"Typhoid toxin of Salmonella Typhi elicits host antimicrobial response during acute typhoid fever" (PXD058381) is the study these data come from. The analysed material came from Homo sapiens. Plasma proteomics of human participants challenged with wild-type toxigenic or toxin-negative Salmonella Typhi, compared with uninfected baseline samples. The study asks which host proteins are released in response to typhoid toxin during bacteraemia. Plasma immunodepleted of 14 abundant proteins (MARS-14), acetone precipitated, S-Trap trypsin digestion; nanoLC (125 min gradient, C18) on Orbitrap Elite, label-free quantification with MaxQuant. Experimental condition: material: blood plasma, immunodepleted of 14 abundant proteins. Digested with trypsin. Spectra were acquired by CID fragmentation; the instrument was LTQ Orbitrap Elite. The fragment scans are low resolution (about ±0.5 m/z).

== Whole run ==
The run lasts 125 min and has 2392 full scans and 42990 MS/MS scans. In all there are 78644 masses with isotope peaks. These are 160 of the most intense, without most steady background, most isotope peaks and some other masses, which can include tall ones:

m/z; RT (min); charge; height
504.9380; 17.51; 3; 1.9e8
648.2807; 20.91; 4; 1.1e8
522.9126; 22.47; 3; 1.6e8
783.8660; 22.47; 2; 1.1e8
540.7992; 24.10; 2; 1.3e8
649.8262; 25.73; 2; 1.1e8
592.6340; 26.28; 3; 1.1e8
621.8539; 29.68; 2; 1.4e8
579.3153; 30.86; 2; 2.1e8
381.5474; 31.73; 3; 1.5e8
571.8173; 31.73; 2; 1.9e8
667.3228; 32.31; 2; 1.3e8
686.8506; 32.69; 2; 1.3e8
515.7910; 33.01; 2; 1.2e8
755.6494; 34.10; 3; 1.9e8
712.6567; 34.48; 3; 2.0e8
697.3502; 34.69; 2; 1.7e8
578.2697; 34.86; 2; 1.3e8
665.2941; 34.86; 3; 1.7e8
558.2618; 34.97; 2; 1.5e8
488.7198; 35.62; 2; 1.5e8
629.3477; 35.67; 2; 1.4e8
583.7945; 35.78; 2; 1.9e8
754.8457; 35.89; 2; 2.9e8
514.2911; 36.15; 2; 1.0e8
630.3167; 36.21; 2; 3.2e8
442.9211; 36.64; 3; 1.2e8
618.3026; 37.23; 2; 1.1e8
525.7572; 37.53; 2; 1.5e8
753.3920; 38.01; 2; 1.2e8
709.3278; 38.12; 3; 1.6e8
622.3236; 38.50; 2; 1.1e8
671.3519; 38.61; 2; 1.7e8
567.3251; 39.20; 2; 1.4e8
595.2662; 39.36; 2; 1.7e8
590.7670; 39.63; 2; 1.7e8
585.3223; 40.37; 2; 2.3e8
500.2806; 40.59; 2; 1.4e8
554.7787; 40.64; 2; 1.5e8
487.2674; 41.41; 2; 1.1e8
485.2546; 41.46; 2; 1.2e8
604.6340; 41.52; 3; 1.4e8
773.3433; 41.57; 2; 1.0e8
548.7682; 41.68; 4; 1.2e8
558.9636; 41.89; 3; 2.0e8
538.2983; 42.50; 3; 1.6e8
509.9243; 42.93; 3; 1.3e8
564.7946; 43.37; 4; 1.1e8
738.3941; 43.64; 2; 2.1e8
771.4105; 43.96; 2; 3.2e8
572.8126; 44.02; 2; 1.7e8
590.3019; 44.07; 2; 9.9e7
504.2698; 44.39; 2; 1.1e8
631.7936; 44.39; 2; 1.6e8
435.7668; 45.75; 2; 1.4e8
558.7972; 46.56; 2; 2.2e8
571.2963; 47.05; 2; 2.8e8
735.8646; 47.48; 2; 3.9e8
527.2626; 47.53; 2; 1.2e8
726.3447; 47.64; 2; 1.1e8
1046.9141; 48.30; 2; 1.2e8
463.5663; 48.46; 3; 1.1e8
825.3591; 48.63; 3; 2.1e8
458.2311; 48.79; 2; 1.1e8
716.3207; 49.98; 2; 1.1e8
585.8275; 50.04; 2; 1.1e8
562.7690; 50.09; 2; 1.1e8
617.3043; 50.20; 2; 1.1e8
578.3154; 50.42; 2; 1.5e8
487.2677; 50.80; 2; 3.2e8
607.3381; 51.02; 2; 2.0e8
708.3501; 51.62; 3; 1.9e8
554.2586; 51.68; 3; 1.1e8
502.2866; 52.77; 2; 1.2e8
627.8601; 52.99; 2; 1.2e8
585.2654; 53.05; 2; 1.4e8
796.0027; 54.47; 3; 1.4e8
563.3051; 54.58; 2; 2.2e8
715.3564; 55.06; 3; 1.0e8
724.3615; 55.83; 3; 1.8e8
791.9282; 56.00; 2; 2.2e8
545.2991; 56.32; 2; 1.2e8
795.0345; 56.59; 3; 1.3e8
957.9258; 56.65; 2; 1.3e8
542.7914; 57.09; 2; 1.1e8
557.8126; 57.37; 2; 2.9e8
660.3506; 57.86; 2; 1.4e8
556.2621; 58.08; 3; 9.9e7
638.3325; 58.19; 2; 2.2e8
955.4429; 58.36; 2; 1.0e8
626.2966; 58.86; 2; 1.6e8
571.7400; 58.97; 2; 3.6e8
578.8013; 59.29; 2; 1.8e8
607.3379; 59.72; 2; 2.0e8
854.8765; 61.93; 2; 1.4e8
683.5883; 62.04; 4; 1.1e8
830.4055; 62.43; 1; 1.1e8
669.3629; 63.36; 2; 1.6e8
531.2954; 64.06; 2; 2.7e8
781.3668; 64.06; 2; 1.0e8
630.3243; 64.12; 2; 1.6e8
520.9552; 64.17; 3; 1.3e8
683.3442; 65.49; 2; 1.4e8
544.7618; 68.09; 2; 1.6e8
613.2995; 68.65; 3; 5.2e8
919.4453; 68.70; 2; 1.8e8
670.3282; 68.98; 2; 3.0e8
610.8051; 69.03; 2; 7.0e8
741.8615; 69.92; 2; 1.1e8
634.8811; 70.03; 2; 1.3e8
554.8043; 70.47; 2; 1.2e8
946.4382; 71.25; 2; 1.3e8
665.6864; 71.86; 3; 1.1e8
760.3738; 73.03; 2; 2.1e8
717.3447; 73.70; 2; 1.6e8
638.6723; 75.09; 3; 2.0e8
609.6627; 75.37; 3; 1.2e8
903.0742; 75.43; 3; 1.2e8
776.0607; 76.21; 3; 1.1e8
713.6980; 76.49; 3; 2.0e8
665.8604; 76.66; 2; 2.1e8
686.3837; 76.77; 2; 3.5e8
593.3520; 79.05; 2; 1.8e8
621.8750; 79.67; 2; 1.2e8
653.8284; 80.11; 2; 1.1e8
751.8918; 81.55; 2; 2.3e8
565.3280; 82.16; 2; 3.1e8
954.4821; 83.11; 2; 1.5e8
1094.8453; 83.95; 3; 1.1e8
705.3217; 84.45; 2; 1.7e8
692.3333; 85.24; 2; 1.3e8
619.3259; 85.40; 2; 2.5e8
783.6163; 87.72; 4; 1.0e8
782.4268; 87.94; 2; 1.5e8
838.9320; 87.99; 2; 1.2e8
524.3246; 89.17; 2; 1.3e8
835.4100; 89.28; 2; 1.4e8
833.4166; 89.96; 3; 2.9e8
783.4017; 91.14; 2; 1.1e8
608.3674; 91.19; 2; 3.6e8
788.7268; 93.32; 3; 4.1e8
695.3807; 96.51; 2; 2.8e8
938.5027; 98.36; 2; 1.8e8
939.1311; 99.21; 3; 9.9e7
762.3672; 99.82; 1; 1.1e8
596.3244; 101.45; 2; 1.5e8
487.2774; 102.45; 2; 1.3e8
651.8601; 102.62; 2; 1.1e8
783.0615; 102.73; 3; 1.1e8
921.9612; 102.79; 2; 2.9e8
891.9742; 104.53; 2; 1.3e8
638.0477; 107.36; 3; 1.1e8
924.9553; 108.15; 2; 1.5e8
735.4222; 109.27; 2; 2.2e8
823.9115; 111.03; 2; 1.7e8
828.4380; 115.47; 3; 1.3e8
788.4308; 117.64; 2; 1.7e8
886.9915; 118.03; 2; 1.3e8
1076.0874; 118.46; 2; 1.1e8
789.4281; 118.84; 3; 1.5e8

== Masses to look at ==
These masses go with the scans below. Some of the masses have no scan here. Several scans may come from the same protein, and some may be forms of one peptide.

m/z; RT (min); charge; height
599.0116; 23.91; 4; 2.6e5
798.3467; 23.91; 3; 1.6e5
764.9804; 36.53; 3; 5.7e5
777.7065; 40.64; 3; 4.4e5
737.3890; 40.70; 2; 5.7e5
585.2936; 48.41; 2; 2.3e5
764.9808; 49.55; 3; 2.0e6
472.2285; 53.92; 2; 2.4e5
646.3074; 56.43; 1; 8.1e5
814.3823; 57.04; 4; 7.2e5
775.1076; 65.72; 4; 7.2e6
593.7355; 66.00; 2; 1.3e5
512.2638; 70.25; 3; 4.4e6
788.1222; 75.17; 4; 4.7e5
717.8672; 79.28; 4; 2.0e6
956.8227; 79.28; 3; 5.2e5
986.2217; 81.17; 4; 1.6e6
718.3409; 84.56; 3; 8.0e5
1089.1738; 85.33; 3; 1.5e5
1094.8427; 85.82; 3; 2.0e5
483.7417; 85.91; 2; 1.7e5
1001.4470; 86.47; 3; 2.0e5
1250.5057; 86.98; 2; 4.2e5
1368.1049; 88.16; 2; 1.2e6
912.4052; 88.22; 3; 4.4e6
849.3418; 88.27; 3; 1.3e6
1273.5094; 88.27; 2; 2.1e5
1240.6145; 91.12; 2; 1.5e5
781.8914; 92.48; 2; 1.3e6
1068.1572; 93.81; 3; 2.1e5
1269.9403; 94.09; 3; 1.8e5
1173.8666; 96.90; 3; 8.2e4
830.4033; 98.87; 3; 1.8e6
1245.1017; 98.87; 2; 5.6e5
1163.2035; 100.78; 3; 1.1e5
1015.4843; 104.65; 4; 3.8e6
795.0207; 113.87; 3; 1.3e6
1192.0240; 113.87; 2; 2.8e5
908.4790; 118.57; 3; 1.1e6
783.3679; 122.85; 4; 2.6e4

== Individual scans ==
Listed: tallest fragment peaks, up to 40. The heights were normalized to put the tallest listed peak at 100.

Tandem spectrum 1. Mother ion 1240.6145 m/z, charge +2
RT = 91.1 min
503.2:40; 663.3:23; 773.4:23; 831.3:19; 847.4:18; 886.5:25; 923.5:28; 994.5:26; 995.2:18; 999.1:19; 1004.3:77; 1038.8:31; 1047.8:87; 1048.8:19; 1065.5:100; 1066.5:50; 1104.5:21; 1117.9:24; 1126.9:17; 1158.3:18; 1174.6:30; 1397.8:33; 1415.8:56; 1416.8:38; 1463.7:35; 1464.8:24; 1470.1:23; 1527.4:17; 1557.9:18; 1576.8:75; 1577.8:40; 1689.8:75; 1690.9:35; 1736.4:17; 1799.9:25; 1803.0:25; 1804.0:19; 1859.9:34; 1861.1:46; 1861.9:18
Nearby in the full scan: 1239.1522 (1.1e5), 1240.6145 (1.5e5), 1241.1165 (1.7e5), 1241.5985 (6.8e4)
Explained peaks: 503.2 y5; 663.3 y6; 773.4 b8-H2O; 886.5 b9-H2O; 923.5 y8; 994.5 y9; 999.1 y19++; 1047.8 y20++; 1065.5 y10; 1066.5 y10 13C; 1126.9 y22++; 1397.8 b14-H2O; 1415.8 b14; 1416.8 b14 13C; 1463.7 y14; 1464.8 y14 13C; 1557.9 b16; 1576.8 y15; 1577.8 y15 13C; 1689.8 y16; 1690.9 y16 13C; 1799.9 b18-H2O; 1803.0 y17; 1804.0 y17 13C; 1859.9 y18; 1861.1 y18 13C
Possible identities:
* EVGTPHGIILD(-h2o)SVDAAFIC(cam)PGSSR (40%)
* EVGTPHGIILDSVD(-h2o)AAFIC(cam)PGSSR (40%)
* EVGTPHGIILDS(-h2o)VDAAFIC(cam)PGSSR (10%)
Source protein: Hemopexin (HPX, P02790)

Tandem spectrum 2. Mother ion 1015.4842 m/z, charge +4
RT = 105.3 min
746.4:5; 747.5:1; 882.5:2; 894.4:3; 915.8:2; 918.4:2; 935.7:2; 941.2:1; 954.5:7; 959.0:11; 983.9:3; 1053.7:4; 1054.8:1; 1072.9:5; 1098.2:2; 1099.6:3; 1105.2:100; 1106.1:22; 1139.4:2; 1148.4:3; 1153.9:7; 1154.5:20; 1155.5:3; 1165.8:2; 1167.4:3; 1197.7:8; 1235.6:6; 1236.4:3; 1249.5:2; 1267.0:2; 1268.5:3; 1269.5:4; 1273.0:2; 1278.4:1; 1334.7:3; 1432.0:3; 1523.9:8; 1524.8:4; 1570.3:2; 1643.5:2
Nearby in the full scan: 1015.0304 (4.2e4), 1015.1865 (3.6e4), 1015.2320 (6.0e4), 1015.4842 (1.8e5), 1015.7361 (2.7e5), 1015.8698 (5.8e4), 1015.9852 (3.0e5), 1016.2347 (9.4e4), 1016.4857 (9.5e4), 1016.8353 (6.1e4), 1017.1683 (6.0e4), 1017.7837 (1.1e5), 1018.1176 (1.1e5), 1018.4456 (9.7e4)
Explained peaks: 746.4 b6; 747.5 b6 13C; 1105.2 y30+++; 1197.7 b11 or y20++; 1268.5 y22++
Possible identities:
* LLQDEFPGIPSPLDAAVEC(cam)HRGEC(cam)QAEGVLFFQGDR selected as M+1 (35%)
* none of these (65%)
Source protein: Hemopexin (HPX, P02790), if the peptide is right

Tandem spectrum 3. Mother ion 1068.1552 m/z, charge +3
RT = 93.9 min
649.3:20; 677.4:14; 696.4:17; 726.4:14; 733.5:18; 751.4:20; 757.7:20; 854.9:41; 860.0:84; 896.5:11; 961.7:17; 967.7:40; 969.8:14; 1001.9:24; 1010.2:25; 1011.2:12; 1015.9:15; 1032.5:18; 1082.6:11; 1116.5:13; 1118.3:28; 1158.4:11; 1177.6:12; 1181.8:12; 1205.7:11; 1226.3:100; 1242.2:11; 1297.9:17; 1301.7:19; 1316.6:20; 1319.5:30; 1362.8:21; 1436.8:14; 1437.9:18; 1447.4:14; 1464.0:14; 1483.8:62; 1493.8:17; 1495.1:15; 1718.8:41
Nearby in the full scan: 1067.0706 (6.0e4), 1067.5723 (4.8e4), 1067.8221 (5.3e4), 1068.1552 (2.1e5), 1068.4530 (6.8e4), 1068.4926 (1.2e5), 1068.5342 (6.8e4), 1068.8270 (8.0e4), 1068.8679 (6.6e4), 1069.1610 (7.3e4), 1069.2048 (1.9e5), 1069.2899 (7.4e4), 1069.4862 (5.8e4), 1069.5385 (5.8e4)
Explained peaks: no ion series assigned
Possible identities: unassigned

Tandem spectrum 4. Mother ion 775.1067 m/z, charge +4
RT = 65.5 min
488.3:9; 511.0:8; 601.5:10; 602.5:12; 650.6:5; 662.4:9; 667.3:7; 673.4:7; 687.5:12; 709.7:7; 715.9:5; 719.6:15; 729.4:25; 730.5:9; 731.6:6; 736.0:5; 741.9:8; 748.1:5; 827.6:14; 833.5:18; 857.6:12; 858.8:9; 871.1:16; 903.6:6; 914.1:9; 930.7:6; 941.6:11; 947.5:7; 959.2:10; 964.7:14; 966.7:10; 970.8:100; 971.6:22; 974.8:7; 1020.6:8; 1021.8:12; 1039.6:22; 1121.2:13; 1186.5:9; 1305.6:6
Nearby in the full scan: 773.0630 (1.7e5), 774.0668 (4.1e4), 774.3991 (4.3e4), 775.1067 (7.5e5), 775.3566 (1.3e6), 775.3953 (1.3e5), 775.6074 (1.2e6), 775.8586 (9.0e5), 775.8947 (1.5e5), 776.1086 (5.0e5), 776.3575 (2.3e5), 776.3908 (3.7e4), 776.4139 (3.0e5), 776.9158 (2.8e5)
Explained peaks: no ion series assigned
Possible identities: no confident match

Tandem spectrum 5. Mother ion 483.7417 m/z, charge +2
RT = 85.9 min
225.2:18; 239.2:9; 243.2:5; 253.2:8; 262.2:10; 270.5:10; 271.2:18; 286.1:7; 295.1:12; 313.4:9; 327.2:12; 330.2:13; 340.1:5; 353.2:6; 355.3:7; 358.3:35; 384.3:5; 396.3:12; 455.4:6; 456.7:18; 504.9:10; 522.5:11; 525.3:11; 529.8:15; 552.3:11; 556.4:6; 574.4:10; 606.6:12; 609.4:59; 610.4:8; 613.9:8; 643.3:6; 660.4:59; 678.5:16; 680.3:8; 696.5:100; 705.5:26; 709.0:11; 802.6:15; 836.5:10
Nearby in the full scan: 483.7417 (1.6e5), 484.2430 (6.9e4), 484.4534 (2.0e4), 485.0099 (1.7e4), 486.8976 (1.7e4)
Explained peaks: 243.2 a2; 253.2 b2-H2O; 262.2 y2; 271.2 b2; 330.2 a3; 358.3 b3; 522.5 y4; 574.4 b5-H2O; 609.4 y5; 610.4 y5 13C; 696.5 y6; 705.5 b6; 802.6 b7-H2O
Possible identities:
* (fo)-ELSSFIDK (80%)
* none of these (20%)
Source protein: Vitamin D-binding protein (GC, P02774), if the peptide is right

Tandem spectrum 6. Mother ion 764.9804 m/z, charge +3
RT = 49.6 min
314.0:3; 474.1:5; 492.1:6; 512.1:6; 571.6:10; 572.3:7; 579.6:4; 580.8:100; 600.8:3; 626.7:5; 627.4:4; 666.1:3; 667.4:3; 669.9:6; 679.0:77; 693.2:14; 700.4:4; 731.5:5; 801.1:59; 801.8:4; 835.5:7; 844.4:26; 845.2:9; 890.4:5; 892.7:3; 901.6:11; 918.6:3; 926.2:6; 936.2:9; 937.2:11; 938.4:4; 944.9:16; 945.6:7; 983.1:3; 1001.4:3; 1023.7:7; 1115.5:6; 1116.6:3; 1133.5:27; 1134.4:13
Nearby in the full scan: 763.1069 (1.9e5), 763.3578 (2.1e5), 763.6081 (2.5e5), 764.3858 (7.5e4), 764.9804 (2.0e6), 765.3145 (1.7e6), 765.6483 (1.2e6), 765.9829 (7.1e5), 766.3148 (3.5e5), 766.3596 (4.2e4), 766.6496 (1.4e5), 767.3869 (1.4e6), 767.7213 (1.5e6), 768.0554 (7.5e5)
Explained peaks: 474.1 b4-H2O; 492.1 b4; 571.6 y10-H2O++; 580.8 y10++; 679.0 y12++; 693.2 b6; 801.1 y14++; 844.4 y15++; 901.6 y16++; 926.2 y8; 936.2 y17-H2O++ or y17-NH3++; 937.2 b8; 938.4 b8 13C; 944.9 y17++; 1133.5 b10; 1134.4 b10 13C
Possible identities:
* (fo)-SC(cam)ESNSPFPVHPGTAEC(cam)C(cam)TK (40%)
* none of these (60%)
Source protein: Vitamin D-binding protein (GC, P02774), if the peptide is right

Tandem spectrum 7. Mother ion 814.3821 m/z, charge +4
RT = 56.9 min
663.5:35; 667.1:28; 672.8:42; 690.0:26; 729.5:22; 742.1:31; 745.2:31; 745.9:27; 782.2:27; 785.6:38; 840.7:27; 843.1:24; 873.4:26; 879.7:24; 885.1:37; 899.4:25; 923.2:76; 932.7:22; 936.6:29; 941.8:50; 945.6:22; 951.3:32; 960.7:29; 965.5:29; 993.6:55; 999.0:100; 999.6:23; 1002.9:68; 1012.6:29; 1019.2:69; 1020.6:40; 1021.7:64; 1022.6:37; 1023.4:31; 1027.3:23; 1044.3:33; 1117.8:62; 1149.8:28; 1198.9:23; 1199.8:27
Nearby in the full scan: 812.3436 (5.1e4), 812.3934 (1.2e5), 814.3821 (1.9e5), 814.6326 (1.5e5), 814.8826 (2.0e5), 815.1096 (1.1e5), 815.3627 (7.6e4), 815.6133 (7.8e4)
Explained peaks: no ion series assigned
Possible identities: no reliable match

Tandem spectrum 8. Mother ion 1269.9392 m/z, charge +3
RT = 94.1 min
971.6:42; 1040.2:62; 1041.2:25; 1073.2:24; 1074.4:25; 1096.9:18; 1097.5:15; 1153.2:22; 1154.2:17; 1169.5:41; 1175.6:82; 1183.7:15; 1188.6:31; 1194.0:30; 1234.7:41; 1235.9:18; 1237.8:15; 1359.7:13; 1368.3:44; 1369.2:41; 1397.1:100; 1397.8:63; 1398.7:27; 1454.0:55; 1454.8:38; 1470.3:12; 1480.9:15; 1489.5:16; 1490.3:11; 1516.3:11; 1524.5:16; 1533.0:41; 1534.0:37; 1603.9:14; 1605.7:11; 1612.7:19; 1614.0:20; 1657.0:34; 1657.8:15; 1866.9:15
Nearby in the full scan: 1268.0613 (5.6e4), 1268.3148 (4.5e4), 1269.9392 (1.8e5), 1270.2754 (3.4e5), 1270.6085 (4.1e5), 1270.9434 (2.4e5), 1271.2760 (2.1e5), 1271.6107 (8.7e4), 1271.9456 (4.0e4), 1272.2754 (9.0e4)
Explained peaks: 971.6 y17++; 1040.2 y18++; 1073.2 b11; 1074.4 y10; 1096.9 y19++; 1153.2 y20++; 1194.0 y33+++; 1234.7 y21++; 1368.3 y24++; 1397.1 y25++; 1397.8 y12; 1398.7 y12 13C; 1454.0 y26++; 1489.5 y27++; 1533.0 y28++; 1612.7 y29++; 1866.9 b18 or y16-H2O
Possible identities:
* (fo)-SLGPNSC(cam)SANGPGLYLIHGPNLYC(cam)YSDVEKLNAAK (20%)
* S(fo)LGPNSC(cam)SANGPGLYLIHGPNLYC(cam)YSDVEKLNAAK (5%)
* SLGPNS(fo)C(cam)SANGPGLYLIHGPNLYC(cam)YSDVEKLNAAK (5%)
* none of these (70%)
Source protein: Hemopexin (HPX, P02790), if the peptide is right

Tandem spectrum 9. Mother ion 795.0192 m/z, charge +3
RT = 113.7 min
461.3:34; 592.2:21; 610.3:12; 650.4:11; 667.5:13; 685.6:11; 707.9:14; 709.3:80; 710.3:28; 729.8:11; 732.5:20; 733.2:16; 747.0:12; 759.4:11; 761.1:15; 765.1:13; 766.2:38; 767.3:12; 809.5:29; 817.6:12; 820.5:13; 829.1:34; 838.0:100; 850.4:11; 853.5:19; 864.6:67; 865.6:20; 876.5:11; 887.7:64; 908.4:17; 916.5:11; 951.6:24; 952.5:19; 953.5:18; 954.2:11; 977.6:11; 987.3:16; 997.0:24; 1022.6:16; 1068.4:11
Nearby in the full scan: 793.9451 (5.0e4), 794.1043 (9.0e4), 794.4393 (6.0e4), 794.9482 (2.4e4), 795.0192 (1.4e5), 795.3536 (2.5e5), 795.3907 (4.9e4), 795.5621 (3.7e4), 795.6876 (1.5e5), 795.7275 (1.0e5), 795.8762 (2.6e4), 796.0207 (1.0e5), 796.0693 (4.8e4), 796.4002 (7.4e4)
Explained peaks: 461.3 b4-H2O; 592.2 b5-H2O; 610.3 b5; 707.9 b13-H2O++; 709.3 b6; 710.3 b6 13C; 766.2 b7 or y13++; 809.5 y14++; 829.1 y15-H2O++; 838.0 y15++; 850.4 b16-H2O++; 853.5 b8; 864.6 y7; 865.6 y7 13C; 887.7 y16++; 951.6 y8; 1022.6 y9
Possible identities:
* (fo)-SYLSMVGSC(cam)C(cam)TSASPTVC(cam)FLK (85%)
* none of these (15%)
Source protein: Vitamin D-binding protein (GC, P02774)

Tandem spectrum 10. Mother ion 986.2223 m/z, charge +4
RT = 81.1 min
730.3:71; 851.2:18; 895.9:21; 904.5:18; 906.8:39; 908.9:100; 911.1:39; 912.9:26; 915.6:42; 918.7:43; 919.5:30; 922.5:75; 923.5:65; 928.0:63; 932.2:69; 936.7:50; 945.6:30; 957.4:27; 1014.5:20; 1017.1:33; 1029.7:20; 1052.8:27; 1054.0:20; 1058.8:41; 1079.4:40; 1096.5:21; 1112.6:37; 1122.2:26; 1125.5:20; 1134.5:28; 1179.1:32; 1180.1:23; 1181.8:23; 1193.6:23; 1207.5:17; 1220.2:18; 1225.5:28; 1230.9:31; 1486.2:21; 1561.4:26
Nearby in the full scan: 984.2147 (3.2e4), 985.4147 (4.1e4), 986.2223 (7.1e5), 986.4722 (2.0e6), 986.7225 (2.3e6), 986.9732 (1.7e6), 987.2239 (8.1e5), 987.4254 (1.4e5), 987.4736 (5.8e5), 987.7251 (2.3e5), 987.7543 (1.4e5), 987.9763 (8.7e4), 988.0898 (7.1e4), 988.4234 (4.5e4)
Explained peaks: no ion series assigned
Possible identities: unidentified

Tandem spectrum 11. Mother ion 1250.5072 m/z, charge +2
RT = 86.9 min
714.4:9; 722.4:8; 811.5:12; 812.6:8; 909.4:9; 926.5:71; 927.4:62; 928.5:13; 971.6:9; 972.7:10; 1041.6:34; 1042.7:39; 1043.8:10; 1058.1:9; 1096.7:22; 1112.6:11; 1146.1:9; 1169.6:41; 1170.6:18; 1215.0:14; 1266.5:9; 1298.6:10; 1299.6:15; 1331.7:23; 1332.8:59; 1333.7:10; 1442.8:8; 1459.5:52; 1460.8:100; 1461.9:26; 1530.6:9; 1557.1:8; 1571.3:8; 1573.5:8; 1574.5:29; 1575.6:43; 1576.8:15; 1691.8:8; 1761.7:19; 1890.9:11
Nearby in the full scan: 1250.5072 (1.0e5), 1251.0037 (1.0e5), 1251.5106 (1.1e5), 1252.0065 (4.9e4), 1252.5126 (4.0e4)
Explained peaks: 714.4 y5; 722.4 b7-H2O; 811.5 b8; 909.4 y7-NH3; 926.5 y7; 971.6 b9; 1041.6 y8; 1112.6 y9; 1169.6 y10; 1170.6 y10 13C; 1298.6 y11; 1331.7 b12
Possible identities:
* EVVSLT(-h2o)EAC(cam)C(cam)AEGADPDC(cam)YDTR (15%)
* EVVSLTE(-h2o)AC(cam)C(cam)AEGADPDC(cam)YDTR (10%)
* E(-h2o)VVSLTEAC(cam)C(cam)AEGADPDC(cam)YDTR (10%)
* EVVS(-h2o)LTEAC(cam)C(cam)AEGADPDC(cam)YDTR (5%)
* none of these (60%)
Source protein: Vitamin D-binding protein (GC, P02774), if the peptide is right

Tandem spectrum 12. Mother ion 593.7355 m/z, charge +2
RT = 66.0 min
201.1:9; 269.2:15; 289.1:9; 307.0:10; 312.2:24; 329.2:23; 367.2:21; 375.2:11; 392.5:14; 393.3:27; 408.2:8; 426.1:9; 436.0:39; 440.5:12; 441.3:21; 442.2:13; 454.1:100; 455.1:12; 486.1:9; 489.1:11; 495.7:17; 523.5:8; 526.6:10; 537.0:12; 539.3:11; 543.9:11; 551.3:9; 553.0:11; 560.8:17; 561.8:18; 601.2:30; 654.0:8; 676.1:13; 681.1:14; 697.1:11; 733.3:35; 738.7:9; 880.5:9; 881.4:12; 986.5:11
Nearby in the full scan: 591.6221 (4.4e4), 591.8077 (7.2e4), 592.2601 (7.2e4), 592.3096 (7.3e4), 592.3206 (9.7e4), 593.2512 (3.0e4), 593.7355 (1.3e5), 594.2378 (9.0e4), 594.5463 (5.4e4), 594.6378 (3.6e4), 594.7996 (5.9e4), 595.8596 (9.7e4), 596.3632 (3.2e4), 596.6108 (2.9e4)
Explained peaks: 289.1 b2-H2O; 307.0 b2; 312.2 y3-NH3; 329.2 y3; 367.2 y6++; 426.1 a3; 436.0 b3-H2O; 454.1 b3; 455.1 b3 13C; 489.1 y4; 601.2 b4; 733.3 y6; 880.5 y7
Possible identities:
* (fo)-DYFM(ox)PC(cam)PGR (85%)
* none of these (15%)
Source protein: Hemopexin (HPX, P02790)

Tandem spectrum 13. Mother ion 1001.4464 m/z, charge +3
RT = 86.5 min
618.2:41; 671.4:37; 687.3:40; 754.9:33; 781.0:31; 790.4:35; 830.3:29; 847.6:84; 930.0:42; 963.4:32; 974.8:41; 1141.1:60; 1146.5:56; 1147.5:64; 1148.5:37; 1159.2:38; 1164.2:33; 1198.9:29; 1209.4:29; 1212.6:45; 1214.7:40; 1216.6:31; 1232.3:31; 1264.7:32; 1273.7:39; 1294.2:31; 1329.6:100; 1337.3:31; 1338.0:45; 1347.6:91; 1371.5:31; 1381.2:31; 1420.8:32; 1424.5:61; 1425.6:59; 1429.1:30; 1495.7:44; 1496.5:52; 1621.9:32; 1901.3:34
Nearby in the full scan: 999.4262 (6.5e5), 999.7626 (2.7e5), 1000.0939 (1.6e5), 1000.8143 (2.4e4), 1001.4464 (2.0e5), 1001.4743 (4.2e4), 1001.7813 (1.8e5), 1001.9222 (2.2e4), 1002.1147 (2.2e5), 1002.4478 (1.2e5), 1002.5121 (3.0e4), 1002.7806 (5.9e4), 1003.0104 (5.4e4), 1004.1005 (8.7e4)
Explained peaks: 687.3 y5; 790.4 b14++; 847.6 b15++; 1146.5 y9; 1216.6 b11-H2O; 1232.3 b21++; 1337.3 y22++; 1347.6 b12 or b23++; 1424.5 y11; 1425.6 y11 13C; 1429.1 b24++; 1495.7 y12
Possible identities:
* ELSSFIDKGQELC(cam)ADYSENT(fo)FTEYK (20%)
* ELSSFIDKGQELC(cam)ADYS(fo)ENTFTEYK (20%)
* none of these (60%)
Source protein: Vitamin D-binding protein (GC, P02774), if the peptide is right

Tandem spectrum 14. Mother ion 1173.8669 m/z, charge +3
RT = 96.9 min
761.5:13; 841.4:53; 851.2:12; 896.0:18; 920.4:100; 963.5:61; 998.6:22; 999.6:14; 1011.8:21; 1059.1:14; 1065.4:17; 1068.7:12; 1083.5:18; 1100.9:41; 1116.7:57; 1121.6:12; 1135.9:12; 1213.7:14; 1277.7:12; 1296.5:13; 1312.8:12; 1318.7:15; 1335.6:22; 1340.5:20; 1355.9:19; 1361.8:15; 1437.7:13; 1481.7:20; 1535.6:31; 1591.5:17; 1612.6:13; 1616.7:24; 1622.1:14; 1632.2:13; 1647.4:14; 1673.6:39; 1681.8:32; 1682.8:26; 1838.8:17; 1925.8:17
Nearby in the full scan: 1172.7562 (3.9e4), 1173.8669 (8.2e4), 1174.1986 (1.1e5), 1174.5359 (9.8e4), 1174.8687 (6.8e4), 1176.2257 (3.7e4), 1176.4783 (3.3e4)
Explained peaks: 841.4 b13++; 920.4 y15++; 963.5 y16++; 998.6 b8; 999.6 b8 13C; 1135.9 y27+++; 1213.7 y9; 1312.8 y10; 1481.7 b11; 1535.6 b25++; 1616.7 b26++; 1673.6 b27++; 1681.8 b13; 1682.8 b13 13C; 1838.8 y15; 1925.8 y16
Possible identities:
* NIW(diox)RDPALC(cam)C(cam)YLSPGDEQVNC(cam)FNINYLR (35%)
* none of these (65%)
Source protein: Extracellular matrix protein 1 (ECM1, Q16610), if the peptide is right

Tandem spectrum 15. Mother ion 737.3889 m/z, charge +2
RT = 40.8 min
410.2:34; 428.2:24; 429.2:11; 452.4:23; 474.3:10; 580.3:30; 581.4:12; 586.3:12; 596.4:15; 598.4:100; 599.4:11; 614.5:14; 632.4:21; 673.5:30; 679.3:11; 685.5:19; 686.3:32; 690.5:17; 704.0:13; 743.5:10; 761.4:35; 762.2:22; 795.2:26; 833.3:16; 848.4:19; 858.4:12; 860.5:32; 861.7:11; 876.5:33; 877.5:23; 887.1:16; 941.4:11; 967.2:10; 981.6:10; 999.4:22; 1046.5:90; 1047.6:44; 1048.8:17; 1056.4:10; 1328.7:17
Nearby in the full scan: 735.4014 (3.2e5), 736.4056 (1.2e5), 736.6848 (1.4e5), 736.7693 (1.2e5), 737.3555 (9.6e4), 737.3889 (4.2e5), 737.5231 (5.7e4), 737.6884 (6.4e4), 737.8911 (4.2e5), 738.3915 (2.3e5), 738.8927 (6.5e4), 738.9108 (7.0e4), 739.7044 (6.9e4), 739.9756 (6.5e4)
Explained peaks: 410.2 b4-H2O; 428.2 b4; 580.3 y5-H2O; 581.4 y5-H2O 13C; 586.3 a5; 596.4 b5-H2O; 598.4 y5; 599.4 y5 13C; 743.5 y6-H2O; 761.4 y6; 762.2 y6 13C; 848.4 a7; 858.4 b7-H2O; 860.5 y7; 861.7 y7 13C; 876.5 b7; 877.5 b7 13C; 1046.5 y8; 1047.6 y8 13C
Possible identities:
* (fo)-GDKVWVYPPEKK (35%)
* none of these (65%)
Source protein: Hemopexin (HPX, P02790), if the peptide is right

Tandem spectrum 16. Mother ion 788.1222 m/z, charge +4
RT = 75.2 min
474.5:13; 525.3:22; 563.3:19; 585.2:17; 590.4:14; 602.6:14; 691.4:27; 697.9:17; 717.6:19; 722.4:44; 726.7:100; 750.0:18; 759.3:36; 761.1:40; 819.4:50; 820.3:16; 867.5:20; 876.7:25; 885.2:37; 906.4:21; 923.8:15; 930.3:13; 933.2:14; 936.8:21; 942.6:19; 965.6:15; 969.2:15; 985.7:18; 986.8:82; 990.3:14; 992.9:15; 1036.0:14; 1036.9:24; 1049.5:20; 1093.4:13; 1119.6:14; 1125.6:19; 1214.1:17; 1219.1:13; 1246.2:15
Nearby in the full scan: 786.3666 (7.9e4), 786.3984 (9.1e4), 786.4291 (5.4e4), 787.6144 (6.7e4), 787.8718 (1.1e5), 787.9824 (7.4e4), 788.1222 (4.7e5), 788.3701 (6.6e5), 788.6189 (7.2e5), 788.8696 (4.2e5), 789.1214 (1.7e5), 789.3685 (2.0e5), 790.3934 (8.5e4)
Explained peaks: 590.4 b11++ or y15+++; 691.4 b13++ or y18+++; 759.3 y13++; 819.4 y6; 820.3 y6 13C; 906.4 y7; 930.3 b26+++; 965.6 b9; 985.7 y17++; 1036.0 y18++
Possible identities:
* C(cam)SPHLVLSALTSDNHGATYAFSGTHYWR selected as M+1 (35%)
* none of these (65%)
Source protein: Hemopexin (HPX, P02790), if the peptide is right

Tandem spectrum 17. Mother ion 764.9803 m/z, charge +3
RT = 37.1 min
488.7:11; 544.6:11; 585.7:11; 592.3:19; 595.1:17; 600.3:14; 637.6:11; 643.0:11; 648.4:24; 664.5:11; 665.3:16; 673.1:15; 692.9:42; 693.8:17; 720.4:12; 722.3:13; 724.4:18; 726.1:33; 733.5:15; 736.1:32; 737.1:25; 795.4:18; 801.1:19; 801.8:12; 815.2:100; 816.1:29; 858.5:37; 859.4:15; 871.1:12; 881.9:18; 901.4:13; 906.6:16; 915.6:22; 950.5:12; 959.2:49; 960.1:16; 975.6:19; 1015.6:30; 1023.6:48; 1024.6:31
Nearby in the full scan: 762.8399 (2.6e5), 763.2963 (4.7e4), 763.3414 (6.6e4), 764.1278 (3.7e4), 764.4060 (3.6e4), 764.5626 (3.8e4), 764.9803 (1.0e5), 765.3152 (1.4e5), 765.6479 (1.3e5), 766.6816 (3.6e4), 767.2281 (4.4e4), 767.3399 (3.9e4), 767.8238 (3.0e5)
Explained peaks: 595.1 y10++; 665.3 b6; 692.9 y12++; 736.1 y19+++; 815.2 y14++; 858.5 y15++; 915.6 y16++; 959.2 y17++; 1023.6 y18++ or b18++
Possible identities:
* SC(cam)ESNSPFPVHPGT(fo)AEC(cam)C(cam)TK (20%)
* SC(cam)ESNSPFPVHPGTAEC(cam)C(cam)T(fo)K (15%)
* none of these (65%)
Source protein: Vitamin D-binding protein (GC, P02774), if the peptide is right

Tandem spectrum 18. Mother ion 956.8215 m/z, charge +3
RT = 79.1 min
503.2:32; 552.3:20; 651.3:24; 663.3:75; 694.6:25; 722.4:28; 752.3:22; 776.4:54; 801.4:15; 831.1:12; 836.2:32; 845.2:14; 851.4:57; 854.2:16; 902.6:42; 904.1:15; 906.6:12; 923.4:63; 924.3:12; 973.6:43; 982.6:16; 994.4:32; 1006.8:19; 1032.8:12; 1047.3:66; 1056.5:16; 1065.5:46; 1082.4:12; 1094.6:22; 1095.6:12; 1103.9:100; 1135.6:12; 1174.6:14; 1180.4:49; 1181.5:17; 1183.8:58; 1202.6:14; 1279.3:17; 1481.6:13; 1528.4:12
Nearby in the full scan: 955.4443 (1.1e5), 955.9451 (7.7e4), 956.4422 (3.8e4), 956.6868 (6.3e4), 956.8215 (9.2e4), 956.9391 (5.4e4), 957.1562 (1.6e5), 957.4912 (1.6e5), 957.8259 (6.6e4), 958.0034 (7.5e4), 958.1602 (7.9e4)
Explained peaks: 503.2 y5; 663.3 y6; 694.6 b13++; 752.3 b14++; 776.4 y7; 845.2 b16++; 854.2 b8 or y16++; 902.6 b17++; 923.4 y8; 924.3 y8 13C; 973.6 b19++; 994.4 y9; 1047.3 b20++; 1056.5 y20++; 1065.5 y10; 1094.6 b21-H2O++; 1103.9 b21++; 1135.6 y22++; 1174.6 b22-H2O++; 1180.4 y11; 1181.5 y11 13C; 1183.8 b22++; 1279.3 y12; 1481.6 y14
Possible identities:
* LEKEVGTPHGIILDSVDAAFIC(cam)PGSSR (99%)
Source protein: Hemopexin (HPX, P02790)

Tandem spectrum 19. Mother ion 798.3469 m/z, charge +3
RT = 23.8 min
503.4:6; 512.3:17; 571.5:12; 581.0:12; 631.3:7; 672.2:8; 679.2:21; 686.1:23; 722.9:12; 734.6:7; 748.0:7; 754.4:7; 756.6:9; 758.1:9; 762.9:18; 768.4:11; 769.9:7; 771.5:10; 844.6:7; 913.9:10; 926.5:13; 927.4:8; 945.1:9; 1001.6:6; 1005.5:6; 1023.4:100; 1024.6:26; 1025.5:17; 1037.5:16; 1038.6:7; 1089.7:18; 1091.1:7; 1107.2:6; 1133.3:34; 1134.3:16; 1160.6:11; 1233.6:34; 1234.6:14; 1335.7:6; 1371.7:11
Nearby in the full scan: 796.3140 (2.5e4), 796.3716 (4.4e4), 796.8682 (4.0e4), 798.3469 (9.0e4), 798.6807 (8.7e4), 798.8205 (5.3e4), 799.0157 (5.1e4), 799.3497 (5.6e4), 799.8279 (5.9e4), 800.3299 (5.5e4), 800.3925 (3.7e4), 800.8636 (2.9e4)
Explained peaks: 512.3 y9++; 581.0 y10++; 679.2 y12++ or y5-H2O; 686.1 b12++; 734.6 b13++; 762.9 b14++; 768.4 y6; 844.6 y15++; 926.5 y8; 927.4 y8 13C; 945.1 y17++; 1005.5 y9-H2O; 1023.4 y9; 1037.5 b9; 1038.6 b9 13C; 1089.7 y19++; 1133.3 y20++; 1160.6 y10; 1233.6 b11; 1234.6 b11 13C
Possible identities:
* KSC(cam)ESNSPFPVHPGTAEC(cam)C(cam)TK (99%)
Source protein: Vitamin D-binding protein (GC, P02774)

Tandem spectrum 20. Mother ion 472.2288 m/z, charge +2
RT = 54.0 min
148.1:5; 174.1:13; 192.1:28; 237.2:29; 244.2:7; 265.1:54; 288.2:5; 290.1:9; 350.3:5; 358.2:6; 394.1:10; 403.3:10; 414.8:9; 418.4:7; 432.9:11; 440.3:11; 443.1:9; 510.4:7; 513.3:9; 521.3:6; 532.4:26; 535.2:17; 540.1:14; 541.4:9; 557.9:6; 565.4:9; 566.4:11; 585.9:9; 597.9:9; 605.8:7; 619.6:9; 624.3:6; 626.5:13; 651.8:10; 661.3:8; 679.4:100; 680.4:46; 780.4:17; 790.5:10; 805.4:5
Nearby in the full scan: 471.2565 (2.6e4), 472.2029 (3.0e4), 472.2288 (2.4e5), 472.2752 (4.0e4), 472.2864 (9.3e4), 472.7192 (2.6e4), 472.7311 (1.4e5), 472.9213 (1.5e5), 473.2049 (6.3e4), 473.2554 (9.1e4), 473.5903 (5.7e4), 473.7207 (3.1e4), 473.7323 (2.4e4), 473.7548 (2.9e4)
Explained peaks: 237.2 a2; 265.1 b2; 290.1 y2; 403.3 y3; 532.4 y4; 541.4 b4; 679.4 y5; 680.4 y5 13C; 780.4 y6
Possible identities:
* YTFELS(fo)R (85%)
* none of these (15%)
Source protein: Vitamin D-binding protein (GC, P02774)

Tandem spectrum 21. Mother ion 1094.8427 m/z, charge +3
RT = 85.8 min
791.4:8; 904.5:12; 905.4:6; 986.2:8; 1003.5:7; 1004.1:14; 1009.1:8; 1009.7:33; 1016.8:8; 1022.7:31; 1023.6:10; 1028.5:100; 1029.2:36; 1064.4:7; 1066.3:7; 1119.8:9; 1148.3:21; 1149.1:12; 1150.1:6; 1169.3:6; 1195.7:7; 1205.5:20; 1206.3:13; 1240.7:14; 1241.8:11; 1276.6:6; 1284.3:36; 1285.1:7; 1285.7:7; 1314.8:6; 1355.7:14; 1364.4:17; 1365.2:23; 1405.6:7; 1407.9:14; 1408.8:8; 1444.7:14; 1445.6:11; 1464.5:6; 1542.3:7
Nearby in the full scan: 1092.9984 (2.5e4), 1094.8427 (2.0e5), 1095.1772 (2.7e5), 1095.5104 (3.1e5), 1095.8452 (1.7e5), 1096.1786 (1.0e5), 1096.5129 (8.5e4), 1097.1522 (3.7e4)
Explained peaks: 791.4 y13++; 904.5 y15++; 986.2 y16++; 1028.5 y28+++ or b11-NH3; 1119.8 y19++; 1148.3 y20++; 1205.5 y21++; 1240.7 y22++; 1284.3 y23++; 1364.4 y24++; 1407.9 y25++; 1444.7 y12; 1445.6 y12 13C
Possible identities:
* SLGPNSC(cam)SANGPGLYLIHGPNLYC(cam)YSDVEK (90%)
Source protein: Hemopexin (HPX, P02790)

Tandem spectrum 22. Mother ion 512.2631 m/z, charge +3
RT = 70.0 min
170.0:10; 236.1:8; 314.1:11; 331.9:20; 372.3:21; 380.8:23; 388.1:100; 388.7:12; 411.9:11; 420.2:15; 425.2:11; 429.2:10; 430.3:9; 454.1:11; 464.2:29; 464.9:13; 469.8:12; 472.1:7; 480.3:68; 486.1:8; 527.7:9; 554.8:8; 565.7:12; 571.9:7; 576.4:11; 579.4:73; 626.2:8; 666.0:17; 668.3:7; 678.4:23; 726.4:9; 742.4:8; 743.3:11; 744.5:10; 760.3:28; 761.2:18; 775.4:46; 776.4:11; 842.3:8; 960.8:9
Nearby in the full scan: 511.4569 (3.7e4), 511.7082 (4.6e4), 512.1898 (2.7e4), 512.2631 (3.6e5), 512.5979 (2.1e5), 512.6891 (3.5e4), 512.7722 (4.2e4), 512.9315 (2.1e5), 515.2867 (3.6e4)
Explained peaks: 380.8 b6++; 388.1 y7++; 420.2 b7-H2O++; 429.2 b3 or b7++; 464.2 y4; 469.8 b8-H2O++; 472.1 y9-NH3++; 480.3 y9++; 571.9 b10++; 576.4 b4; 579.4 y5; 666.0 y12-H2O++; 678.4 y6; 742.4 b6-H2O; 760.3 b6; 775.4 y7; 776.4 y7 13C
Possible identities:
* WKNFPSPVDAAFR (99%)
Source protein: Hemopexin (HPX, P02790)

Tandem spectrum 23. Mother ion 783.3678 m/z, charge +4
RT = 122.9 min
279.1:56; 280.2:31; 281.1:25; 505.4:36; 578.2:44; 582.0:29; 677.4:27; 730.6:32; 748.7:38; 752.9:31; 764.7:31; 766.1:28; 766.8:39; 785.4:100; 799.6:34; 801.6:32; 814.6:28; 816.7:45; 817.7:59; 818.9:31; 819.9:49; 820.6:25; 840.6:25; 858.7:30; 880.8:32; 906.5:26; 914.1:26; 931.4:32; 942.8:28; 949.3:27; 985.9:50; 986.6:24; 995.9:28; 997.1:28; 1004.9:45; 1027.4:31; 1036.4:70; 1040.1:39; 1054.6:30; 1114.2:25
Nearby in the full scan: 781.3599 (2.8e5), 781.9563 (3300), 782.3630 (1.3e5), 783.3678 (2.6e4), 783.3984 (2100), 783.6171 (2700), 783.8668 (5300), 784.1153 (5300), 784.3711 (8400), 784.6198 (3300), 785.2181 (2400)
Explained peaks: no ion series assigned
Possible identities: no confident match

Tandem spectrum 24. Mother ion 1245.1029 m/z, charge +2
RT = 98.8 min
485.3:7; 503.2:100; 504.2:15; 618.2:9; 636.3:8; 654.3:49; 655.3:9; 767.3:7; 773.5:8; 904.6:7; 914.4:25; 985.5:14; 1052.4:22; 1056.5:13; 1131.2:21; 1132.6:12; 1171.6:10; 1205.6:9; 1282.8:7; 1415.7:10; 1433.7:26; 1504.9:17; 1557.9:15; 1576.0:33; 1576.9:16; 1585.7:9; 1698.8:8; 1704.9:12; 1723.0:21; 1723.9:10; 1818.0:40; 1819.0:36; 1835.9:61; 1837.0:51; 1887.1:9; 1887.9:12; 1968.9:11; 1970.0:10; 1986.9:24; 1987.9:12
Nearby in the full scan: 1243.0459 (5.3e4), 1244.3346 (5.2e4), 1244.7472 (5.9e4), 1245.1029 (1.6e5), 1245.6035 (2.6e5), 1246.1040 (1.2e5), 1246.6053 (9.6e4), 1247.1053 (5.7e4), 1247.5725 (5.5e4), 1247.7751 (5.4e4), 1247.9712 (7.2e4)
Explained peaks: 485.3 y5-H2O; 503.2 y5; 504.2 y5 13C; 654.3 y6; 655.3 y6 13C; 767.3 y7; 773.5 b8-H2O; 904.6 b9; 914.4 y8; 985.5 y9; 1052.4 y20++; 1056.5 y10; 1131.2 y22++; 1132.6 b11; 1171.6 y11 or y23-H2O++; 1415.7 b14-H2O; 1433.7 b14; 1504.9 b15; 1557.9 b16-H2O; 1576.0 b16; 1576.9 b16 13C; 1585.7 y15; 1698.8 y16; 1704.9 b17-H2O; 1723.0 b17; 1723.9 b17 13C; 1818.0 b18-H2O; 1819.0 b18-H2O 13C; 1835.9 b18; 1837.0 b18 13C; 1968.9 b19-H2O; 1970.0 b19-H2O 13C; 1986.9 b19; 1987.9 b19 13C
Possible identities:
* EVGTPHGIILDSVDAAFIC(triox)PGSSR (90%)
Source protein: Hemopexin (HPX, P02790)

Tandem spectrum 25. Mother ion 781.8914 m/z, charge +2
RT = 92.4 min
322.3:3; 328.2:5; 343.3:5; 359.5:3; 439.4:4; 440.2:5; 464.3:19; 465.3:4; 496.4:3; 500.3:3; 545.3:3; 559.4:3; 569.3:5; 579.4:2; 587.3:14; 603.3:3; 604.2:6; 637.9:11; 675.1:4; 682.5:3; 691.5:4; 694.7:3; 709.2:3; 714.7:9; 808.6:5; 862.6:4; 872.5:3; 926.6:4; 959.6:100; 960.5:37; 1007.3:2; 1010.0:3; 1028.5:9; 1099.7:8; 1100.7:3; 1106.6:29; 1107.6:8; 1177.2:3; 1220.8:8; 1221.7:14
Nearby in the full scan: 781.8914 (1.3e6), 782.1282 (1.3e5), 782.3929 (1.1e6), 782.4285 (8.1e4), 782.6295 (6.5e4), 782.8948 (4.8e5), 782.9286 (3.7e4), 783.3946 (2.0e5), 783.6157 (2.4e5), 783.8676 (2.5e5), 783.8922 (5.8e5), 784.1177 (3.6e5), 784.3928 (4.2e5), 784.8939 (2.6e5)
Explained peaks: 322.3 y2; 343.3 b2; 439.4 b3-H2O; 440.2 b3-NH3; 464.3 y4; 465.3 y4 13C; 579.4 y5; 587.3 b4-NH3; 675.1 y12++; 862.6 y8; 959.6 y9; 960.5 y9 13C; 1099.7 b9; 1100.7 b9 13C; 1106.6 y10; 1107.6 y10 13C; 1220.8 y11
Possible identities:
* (fo)-WKNFPSPVDAAFR (85%)
* none of these (15%)
Source protein: Hemopexin (HPX, P02790)

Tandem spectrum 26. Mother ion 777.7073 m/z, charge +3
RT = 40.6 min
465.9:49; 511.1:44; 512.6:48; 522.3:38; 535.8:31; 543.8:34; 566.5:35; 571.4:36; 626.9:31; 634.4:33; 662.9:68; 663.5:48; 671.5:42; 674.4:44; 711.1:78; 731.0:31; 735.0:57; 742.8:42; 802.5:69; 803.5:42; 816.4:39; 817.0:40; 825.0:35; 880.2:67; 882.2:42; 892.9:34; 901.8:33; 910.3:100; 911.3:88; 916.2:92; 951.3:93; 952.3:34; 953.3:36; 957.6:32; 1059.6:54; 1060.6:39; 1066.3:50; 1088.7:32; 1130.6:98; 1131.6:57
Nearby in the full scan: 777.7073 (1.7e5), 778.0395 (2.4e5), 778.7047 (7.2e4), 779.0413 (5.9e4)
Explained peaks: 511.1 y4 or b14+++; 674.4 y5; 802.5 y6; 803.5 y6 13C; 816.4 y13++; 880.2 y14++; 951.3 y16++; 1059.6 y8; 1060.6 y8 13C; 1066.3 y18++; 1088.7 b10; 1130.6 y9; 1131.6 y9 13C
Possible identities:
* EATEAAKC(cam)NLLAEKQYGFC(cam)K (99%)
Source protein: Alpha-2-HS-glycoprotein (AHSG, P02765)

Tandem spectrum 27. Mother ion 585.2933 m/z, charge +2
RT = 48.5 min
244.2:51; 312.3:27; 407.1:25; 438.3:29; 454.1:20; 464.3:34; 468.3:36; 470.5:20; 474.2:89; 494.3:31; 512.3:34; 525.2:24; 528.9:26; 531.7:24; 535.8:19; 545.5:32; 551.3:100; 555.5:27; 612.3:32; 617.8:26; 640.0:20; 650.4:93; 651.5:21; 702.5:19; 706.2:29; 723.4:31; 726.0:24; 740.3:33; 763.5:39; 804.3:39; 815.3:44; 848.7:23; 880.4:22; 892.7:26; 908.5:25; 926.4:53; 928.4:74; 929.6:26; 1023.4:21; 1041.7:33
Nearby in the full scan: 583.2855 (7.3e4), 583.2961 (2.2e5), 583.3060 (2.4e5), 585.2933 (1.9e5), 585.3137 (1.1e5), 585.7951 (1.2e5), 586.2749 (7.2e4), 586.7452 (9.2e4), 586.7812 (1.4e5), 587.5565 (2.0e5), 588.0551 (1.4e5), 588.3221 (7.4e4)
Explained peaks: 244.2 y2; 407.1 b4; 464.3 y4; 551.3 y5; 650.4 y6; 651.5 y6 13C; 706.2 b7; 763.5 y7; 892.7 y8; 908.5 b9-H2O; 926.4 b9; 1023.4 b10
Possible identities:
* GGYT(fo)LVSGYPK (50%)
* (fo)-GGYTLVSGYPK (40%)
Source protein: Hemopexin (HPX, P02790)

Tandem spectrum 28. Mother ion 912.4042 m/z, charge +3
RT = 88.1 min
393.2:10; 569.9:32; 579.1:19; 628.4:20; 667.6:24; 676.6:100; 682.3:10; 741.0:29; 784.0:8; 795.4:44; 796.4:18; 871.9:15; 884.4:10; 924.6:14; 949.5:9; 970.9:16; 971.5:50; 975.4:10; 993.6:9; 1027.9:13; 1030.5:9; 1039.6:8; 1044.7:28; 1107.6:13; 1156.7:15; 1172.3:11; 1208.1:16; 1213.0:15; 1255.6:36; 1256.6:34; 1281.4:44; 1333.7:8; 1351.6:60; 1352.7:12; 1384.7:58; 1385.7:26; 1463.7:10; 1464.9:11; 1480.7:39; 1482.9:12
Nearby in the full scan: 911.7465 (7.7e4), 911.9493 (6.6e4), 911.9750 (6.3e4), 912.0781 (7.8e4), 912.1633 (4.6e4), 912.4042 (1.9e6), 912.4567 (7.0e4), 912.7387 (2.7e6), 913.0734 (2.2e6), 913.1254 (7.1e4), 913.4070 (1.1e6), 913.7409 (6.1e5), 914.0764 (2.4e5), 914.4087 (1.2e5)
Explained peaks: 393.2 y3; 579.1 b9++; 628.4 b10++; 676.6 y11++; 682.3 y5; 741.0 y12++; 795.4 y6 or b6; 871.9 y14++; 924.6 y7; 970.9 y16++ or b16++; 975.4 b8-H2O; 993.6 b8; 1027.9 b17++; 1039.6 y8; 1044.7 y17++; 1107.6 b18++; 1156.7 b9; 1172.3 b19++; 1255.6 b10; 1256.6 b10 13C; 1281.4 b21++; 1333.7 y11-H2O; 1351.6 y11; 1352.7 y11 13C; 1384.7 b11; 1385.7 b11 13C; 1463.7 b12-H2O or y12-NH3; 1480.7 y12
Possible identities:
* (fo)-HQPQEFPTYVEPTNDEIC(cam)EAFR (70%)
* none of these (30%)
Source protein: Vitamin D-binding protein (GC, P02774), if the peptide is right

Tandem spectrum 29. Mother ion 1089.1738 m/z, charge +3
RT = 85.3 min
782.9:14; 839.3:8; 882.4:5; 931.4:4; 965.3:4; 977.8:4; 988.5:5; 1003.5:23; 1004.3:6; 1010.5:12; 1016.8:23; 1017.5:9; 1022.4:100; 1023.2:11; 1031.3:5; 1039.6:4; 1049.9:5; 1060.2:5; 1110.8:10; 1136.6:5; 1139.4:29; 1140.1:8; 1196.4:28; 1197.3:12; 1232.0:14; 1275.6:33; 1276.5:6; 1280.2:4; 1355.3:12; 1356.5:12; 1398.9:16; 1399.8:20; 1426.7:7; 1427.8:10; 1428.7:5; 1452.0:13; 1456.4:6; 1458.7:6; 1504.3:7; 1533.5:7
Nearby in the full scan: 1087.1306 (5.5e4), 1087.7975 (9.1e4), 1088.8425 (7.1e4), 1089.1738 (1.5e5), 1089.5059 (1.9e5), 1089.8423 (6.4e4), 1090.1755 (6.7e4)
Explained peaks: 782.9 y13++; 882.4 y7-H2O; 988.5 b10; 1003.5 y27+++; 1017.5 a11; 1022.4 y28+++; 1110.8 y19++; 1139.4 y20++; 1196.4 y21++; 1232.0 y22++; 1275.6 y23++; 1398.9 y25++; 1427.8 y12; 1428.7 y12 13C; 1456.4 y26++; 1458.7 b15-NH3; 1533.5 y28++
Possible identities:
* SLGPNSC(cam)SANGPGLYLIHGPN(-nh3)LYC(cam)YSDVEK (35%)
* none of these (65%)
Source protein: Hemopexin (HPX, P02790), if the peptide is right

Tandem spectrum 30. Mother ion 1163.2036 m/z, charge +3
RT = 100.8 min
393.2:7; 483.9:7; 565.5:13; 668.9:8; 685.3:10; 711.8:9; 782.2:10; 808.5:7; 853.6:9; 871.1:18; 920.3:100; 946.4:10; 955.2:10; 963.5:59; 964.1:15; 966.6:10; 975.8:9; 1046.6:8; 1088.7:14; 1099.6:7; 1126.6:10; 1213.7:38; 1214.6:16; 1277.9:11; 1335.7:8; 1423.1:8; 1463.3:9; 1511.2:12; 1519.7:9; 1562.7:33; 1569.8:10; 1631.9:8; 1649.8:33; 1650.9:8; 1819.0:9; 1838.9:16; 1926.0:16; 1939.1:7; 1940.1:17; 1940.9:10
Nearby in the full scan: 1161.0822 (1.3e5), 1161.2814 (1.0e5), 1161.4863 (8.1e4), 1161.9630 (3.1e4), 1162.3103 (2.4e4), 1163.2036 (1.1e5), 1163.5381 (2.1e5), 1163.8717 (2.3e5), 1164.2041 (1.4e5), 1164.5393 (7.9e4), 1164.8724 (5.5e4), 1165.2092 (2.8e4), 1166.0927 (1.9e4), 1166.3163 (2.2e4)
Explained peaks: 483.9 b8++; 565.5 y4; 685.3 b5; 782.2 b12++; 853.6 b7; 920.3 y15++; 963.5 y16++; 966.6 b8; 1088.7 b18++; 1099.6 y8; 1126.6 b9; 1213.7 y9; 1214.6 y9 13C; 1519.7 b25++; 1562.7 b12; 1569.8 y12; 1631.9 b13-H2O; 1649.8 b13; 1650.9 b13 13C; 1838.9 y15; 1926.0 y16
Possible identities:
* NIWRDPALC(cam)C(cam)YLSPGDEQVNC(cam)FNINYLR (99%)
Source protein: Extracellular matrix protein 1 (ECM1, Q16610)

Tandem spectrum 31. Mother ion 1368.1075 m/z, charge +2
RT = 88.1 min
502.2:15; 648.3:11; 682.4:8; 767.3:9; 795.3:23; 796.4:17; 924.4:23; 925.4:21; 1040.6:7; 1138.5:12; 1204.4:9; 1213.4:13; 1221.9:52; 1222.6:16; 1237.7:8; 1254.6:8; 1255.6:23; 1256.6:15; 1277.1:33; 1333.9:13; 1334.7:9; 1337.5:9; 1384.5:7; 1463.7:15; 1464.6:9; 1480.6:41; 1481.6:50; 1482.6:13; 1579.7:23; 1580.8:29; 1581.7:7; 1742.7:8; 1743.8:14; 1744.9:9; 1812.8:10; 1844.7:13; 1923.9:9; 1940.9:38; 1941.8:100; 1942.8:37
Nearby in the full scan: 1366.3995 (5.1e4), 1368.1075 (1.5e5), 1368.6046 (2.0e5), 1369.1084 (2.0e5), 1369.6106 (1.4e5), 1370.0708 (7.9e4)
Explained peaks: 502.2 b4-NH3; 648.3 b5; 682.4 y5; 767.3 a6; 795.3 b6 or y6; 924.4 y7; 1138.5 b9-H2O; 1221.9 y20++; 1237.7 b10-H2O; 1254.6 y10; 1255.6 b10; 1256.6 b10 13C; 1384.5 b11; 1463.7 b12-H2O; 1480.6 y12; 1481.6 b12; 1482.6 b12 13C; 1579.7 y13; 1742.7 y14; 1923.9 y16-NH3 or b16-NH3; 1940.9 y16
Possible identities:
* (fo)-HQPQEFPTYVEPTNDEIC(cam)EAFR (80%)
* none of these (20%)
Source protein: Vitamin D-binding protein (GC, P02774), if the peptide is right

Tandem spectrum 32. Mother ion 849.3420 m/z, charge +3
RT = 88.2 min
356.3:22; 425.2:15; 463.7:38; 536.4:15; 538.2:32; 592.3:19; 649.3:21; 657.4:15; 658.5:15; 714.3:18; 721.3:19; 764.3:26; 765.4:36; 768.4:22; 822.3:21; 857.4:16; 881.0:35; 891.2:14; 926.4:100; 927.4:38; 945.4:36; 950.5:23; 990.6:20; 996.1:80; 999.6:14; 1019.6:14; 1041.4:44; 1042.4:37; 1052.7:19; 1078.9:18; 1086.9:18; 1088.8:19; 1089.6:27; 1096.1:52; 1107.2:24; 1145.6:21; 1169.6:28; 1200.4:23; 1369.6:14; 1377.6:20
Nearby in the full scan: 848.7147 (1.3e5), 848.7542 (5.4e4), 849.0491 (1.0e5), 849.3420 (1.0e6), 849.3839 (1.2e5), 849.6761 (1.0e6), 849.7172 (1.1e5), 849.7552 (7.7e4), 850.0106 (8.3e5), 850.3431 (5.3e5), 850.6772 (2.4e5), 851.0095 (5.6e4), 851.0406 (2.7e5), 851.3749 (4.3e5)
Explained peaks: 356.3 b3; 425.2 b4-H2O; 463.7 y7++; 657.4 b6; 714.3 y5; 765.4 y13++; 768.4 b7-H2O; 857.4 b8; 881.0 y15++; 926.4 y7; 927.4 y7 13C; 945.4 y16++; 996.1 y17++; 999.6 b9-H2O; 1041.4 y8; 1042.4 y8 13C; 1052.7 y18++; 1078.9 b19++; 1086.9 y19-H2O++; 1096.1 y19++; 1145.6 y20++; 1169.6 y10; 1369.6 y12; 1377.6 b12
Possible identities:
* (fo)-EVVSLTEAC(cam)C(cam)AEGADPDC(cam)YDTR (85%)
* none of these (15%)
Source protein: Vitamin D-binding protein (GC, P02774)

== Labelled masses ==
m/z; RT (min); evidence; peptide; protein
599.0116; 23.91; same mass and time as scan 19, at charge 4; KSC(cam)ESNSPFPVHPGTAEC(cam)C(cam)TK; GC
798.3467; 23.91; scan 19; KSC(cam)ESNSPFPVHPGTAEC(cam)C(cam)TK; GC
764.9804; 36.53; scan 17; SC(cam)ESNSPFPVHPGT(fo)AEC(cam)C(cam)TK (only a guess); GC, if the peptide is right
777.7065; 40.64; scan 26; EATEAAKC(cam)NLLAEKQYGFC(cam)K; AHSG
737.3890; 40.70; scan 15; (fo)-GDKVWVYPPEKK (only a guess); HPX, if the peptide is right
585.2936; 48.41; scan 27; GGYT(fo)LVSGYPK (site uncertain); HPX
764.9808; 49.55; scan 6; (fo)-SC(cam)ESNSPFPVHPGTAEC(cam)C(cam)TK (only a guess); GC, if the peptide is right
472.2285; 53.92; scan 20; YTFELS(fo)R; GC
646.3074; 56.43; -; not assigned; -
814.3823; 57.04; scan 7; not assigned; -
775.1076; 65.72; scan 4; not assigned; -
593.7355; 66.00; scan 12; (fo)-DYFM(ox)PC(cam)PGR; HPX
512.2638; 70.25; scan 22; WKNFPSPVDAAFR; HPX
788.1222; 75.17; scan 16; C(cam)SPHLVLSALTSDNHGATYAFSGTHYWR selected as M+1 (only a guess); HPX, if the peptide is right
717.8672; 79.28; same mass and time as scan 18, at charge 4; LEKEVGTPHGIILDSVDAAFIC(cam)PGSSR; HPX
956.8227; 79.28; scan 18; LEKEVGTPHGIILDSVDAAFIC(cam)PGSSR; HPX
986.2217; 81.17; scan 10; not assigned; -
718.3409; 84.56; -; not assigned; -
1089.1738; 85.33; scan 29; SLGPNSC(cam)SANGPGLYLIHGPN(-nh3)LYC(cam)YSDVEK (only a guess); HPX, if the peptide is right
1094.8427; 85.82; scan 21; SLGPNSC(cam)SANGPGLYLIHGPNLYC(cam)YSDVEK; HPX
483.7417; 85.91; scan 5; (fo)-ELSSFIDK (uncertain); GC, if the peptide is right
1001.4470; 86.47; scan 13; ELSSFIDKGQELC(cam)ADYSENT(fo)FTEYK (only a guess); GC, if the peptide is right
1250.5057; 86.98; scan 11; EVVSLT(-h2o)EAC(cam)C(cam)AEGADPDC(cam)YDTR (only a guess); GC, if the peptide is right
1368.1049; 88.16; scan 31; (fo)-HQPQEFPTYVEPTNDEIC(cam)EAFR (uncertain); GC, if the peptide is right
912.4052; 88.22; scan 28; (fo)-HQPQEFPTYVEPTNDEIC(cam)EAFR (uncertain); GC, if the peptide is right
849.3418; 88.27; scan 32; (fo)-EVVSLTEAC(cam)C(cam)AEGADPDC(cam)YDTR; GC
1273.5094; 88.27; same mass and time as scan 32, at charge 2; (fo)-EVVSLTEAC(cam)C(cam)AEGADPDC(cam)YDTR; GC
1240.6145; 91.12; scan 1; EVGTPHGIILD(-h2o)SVDAAFIC(cam)PGSSR (site uncertain); HPX
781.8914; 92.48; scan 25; (fo)-WKNFPSPVDAAFR; HPX
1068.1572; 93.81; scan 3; not assigned; -
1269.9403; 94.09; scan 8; (fo)-SLGPNSC(cam)SANGPGLYLIHGPNLYC(cam)YSDVEKLNAAK (only a guess); HPX, if the peptide is right
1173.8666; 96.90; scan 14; NIW(diox)RDPALC(cam)C(cam)YLSPGDEQVNC(cam)FNINYLR (only a guess); ECM1, if the peptide is right
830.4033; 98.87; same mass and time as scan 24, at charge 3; EVGTPHGIILDSVDAAFIC(triox)PGSSR; HPX
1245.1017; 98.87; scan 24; EVGTPHGIILDSVDAAFIC(triox)PGSSR; HPX
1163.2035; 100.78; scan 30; NIWRDPALC(cam)C(cam)YLSPGDEQVNC(cam)FNINYLR; ECM1
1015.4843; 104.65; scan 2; LLQDEFPGIPSPLDAAVEC(cam)HRGEC(cam)QAEGVLFFQGDR selected as M+1 (only a guess); HPX, if the peptide is right
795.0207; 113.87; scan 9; (fo)-SYLSMVGSC(cam)C(cam)TSASPTVC(cam)FLK; GC
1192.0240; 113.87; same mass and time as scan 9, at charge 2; (fo)-SYLSMVGSC(cam)C(cam)TSASPTVC(cam)FLK; GC
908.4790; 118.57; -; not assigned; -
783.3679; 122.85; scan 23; not assigned; -

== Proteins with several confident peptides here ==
- Scans 1, 12, 18, 21, 22, 24, 25 and 27: 6 peptides of Hemopexin (HPX, P02790). These scans cover residues 90-102, 226-234, 333-343, 345-371 and 412-441 of its 462 residues. Scans 2, 8, 15, 16 and 29 may belong here too.
- Scans 9, 19, 20 and 32: 4 peptides of Vitamin D-binding protein (GC, P02774). These scans cover residues 66-87, 94-114, 181-201 and 346-352 of its 474 residues. Scans 5, 6, 11, 13, 17, 28 and 31 may belong here too.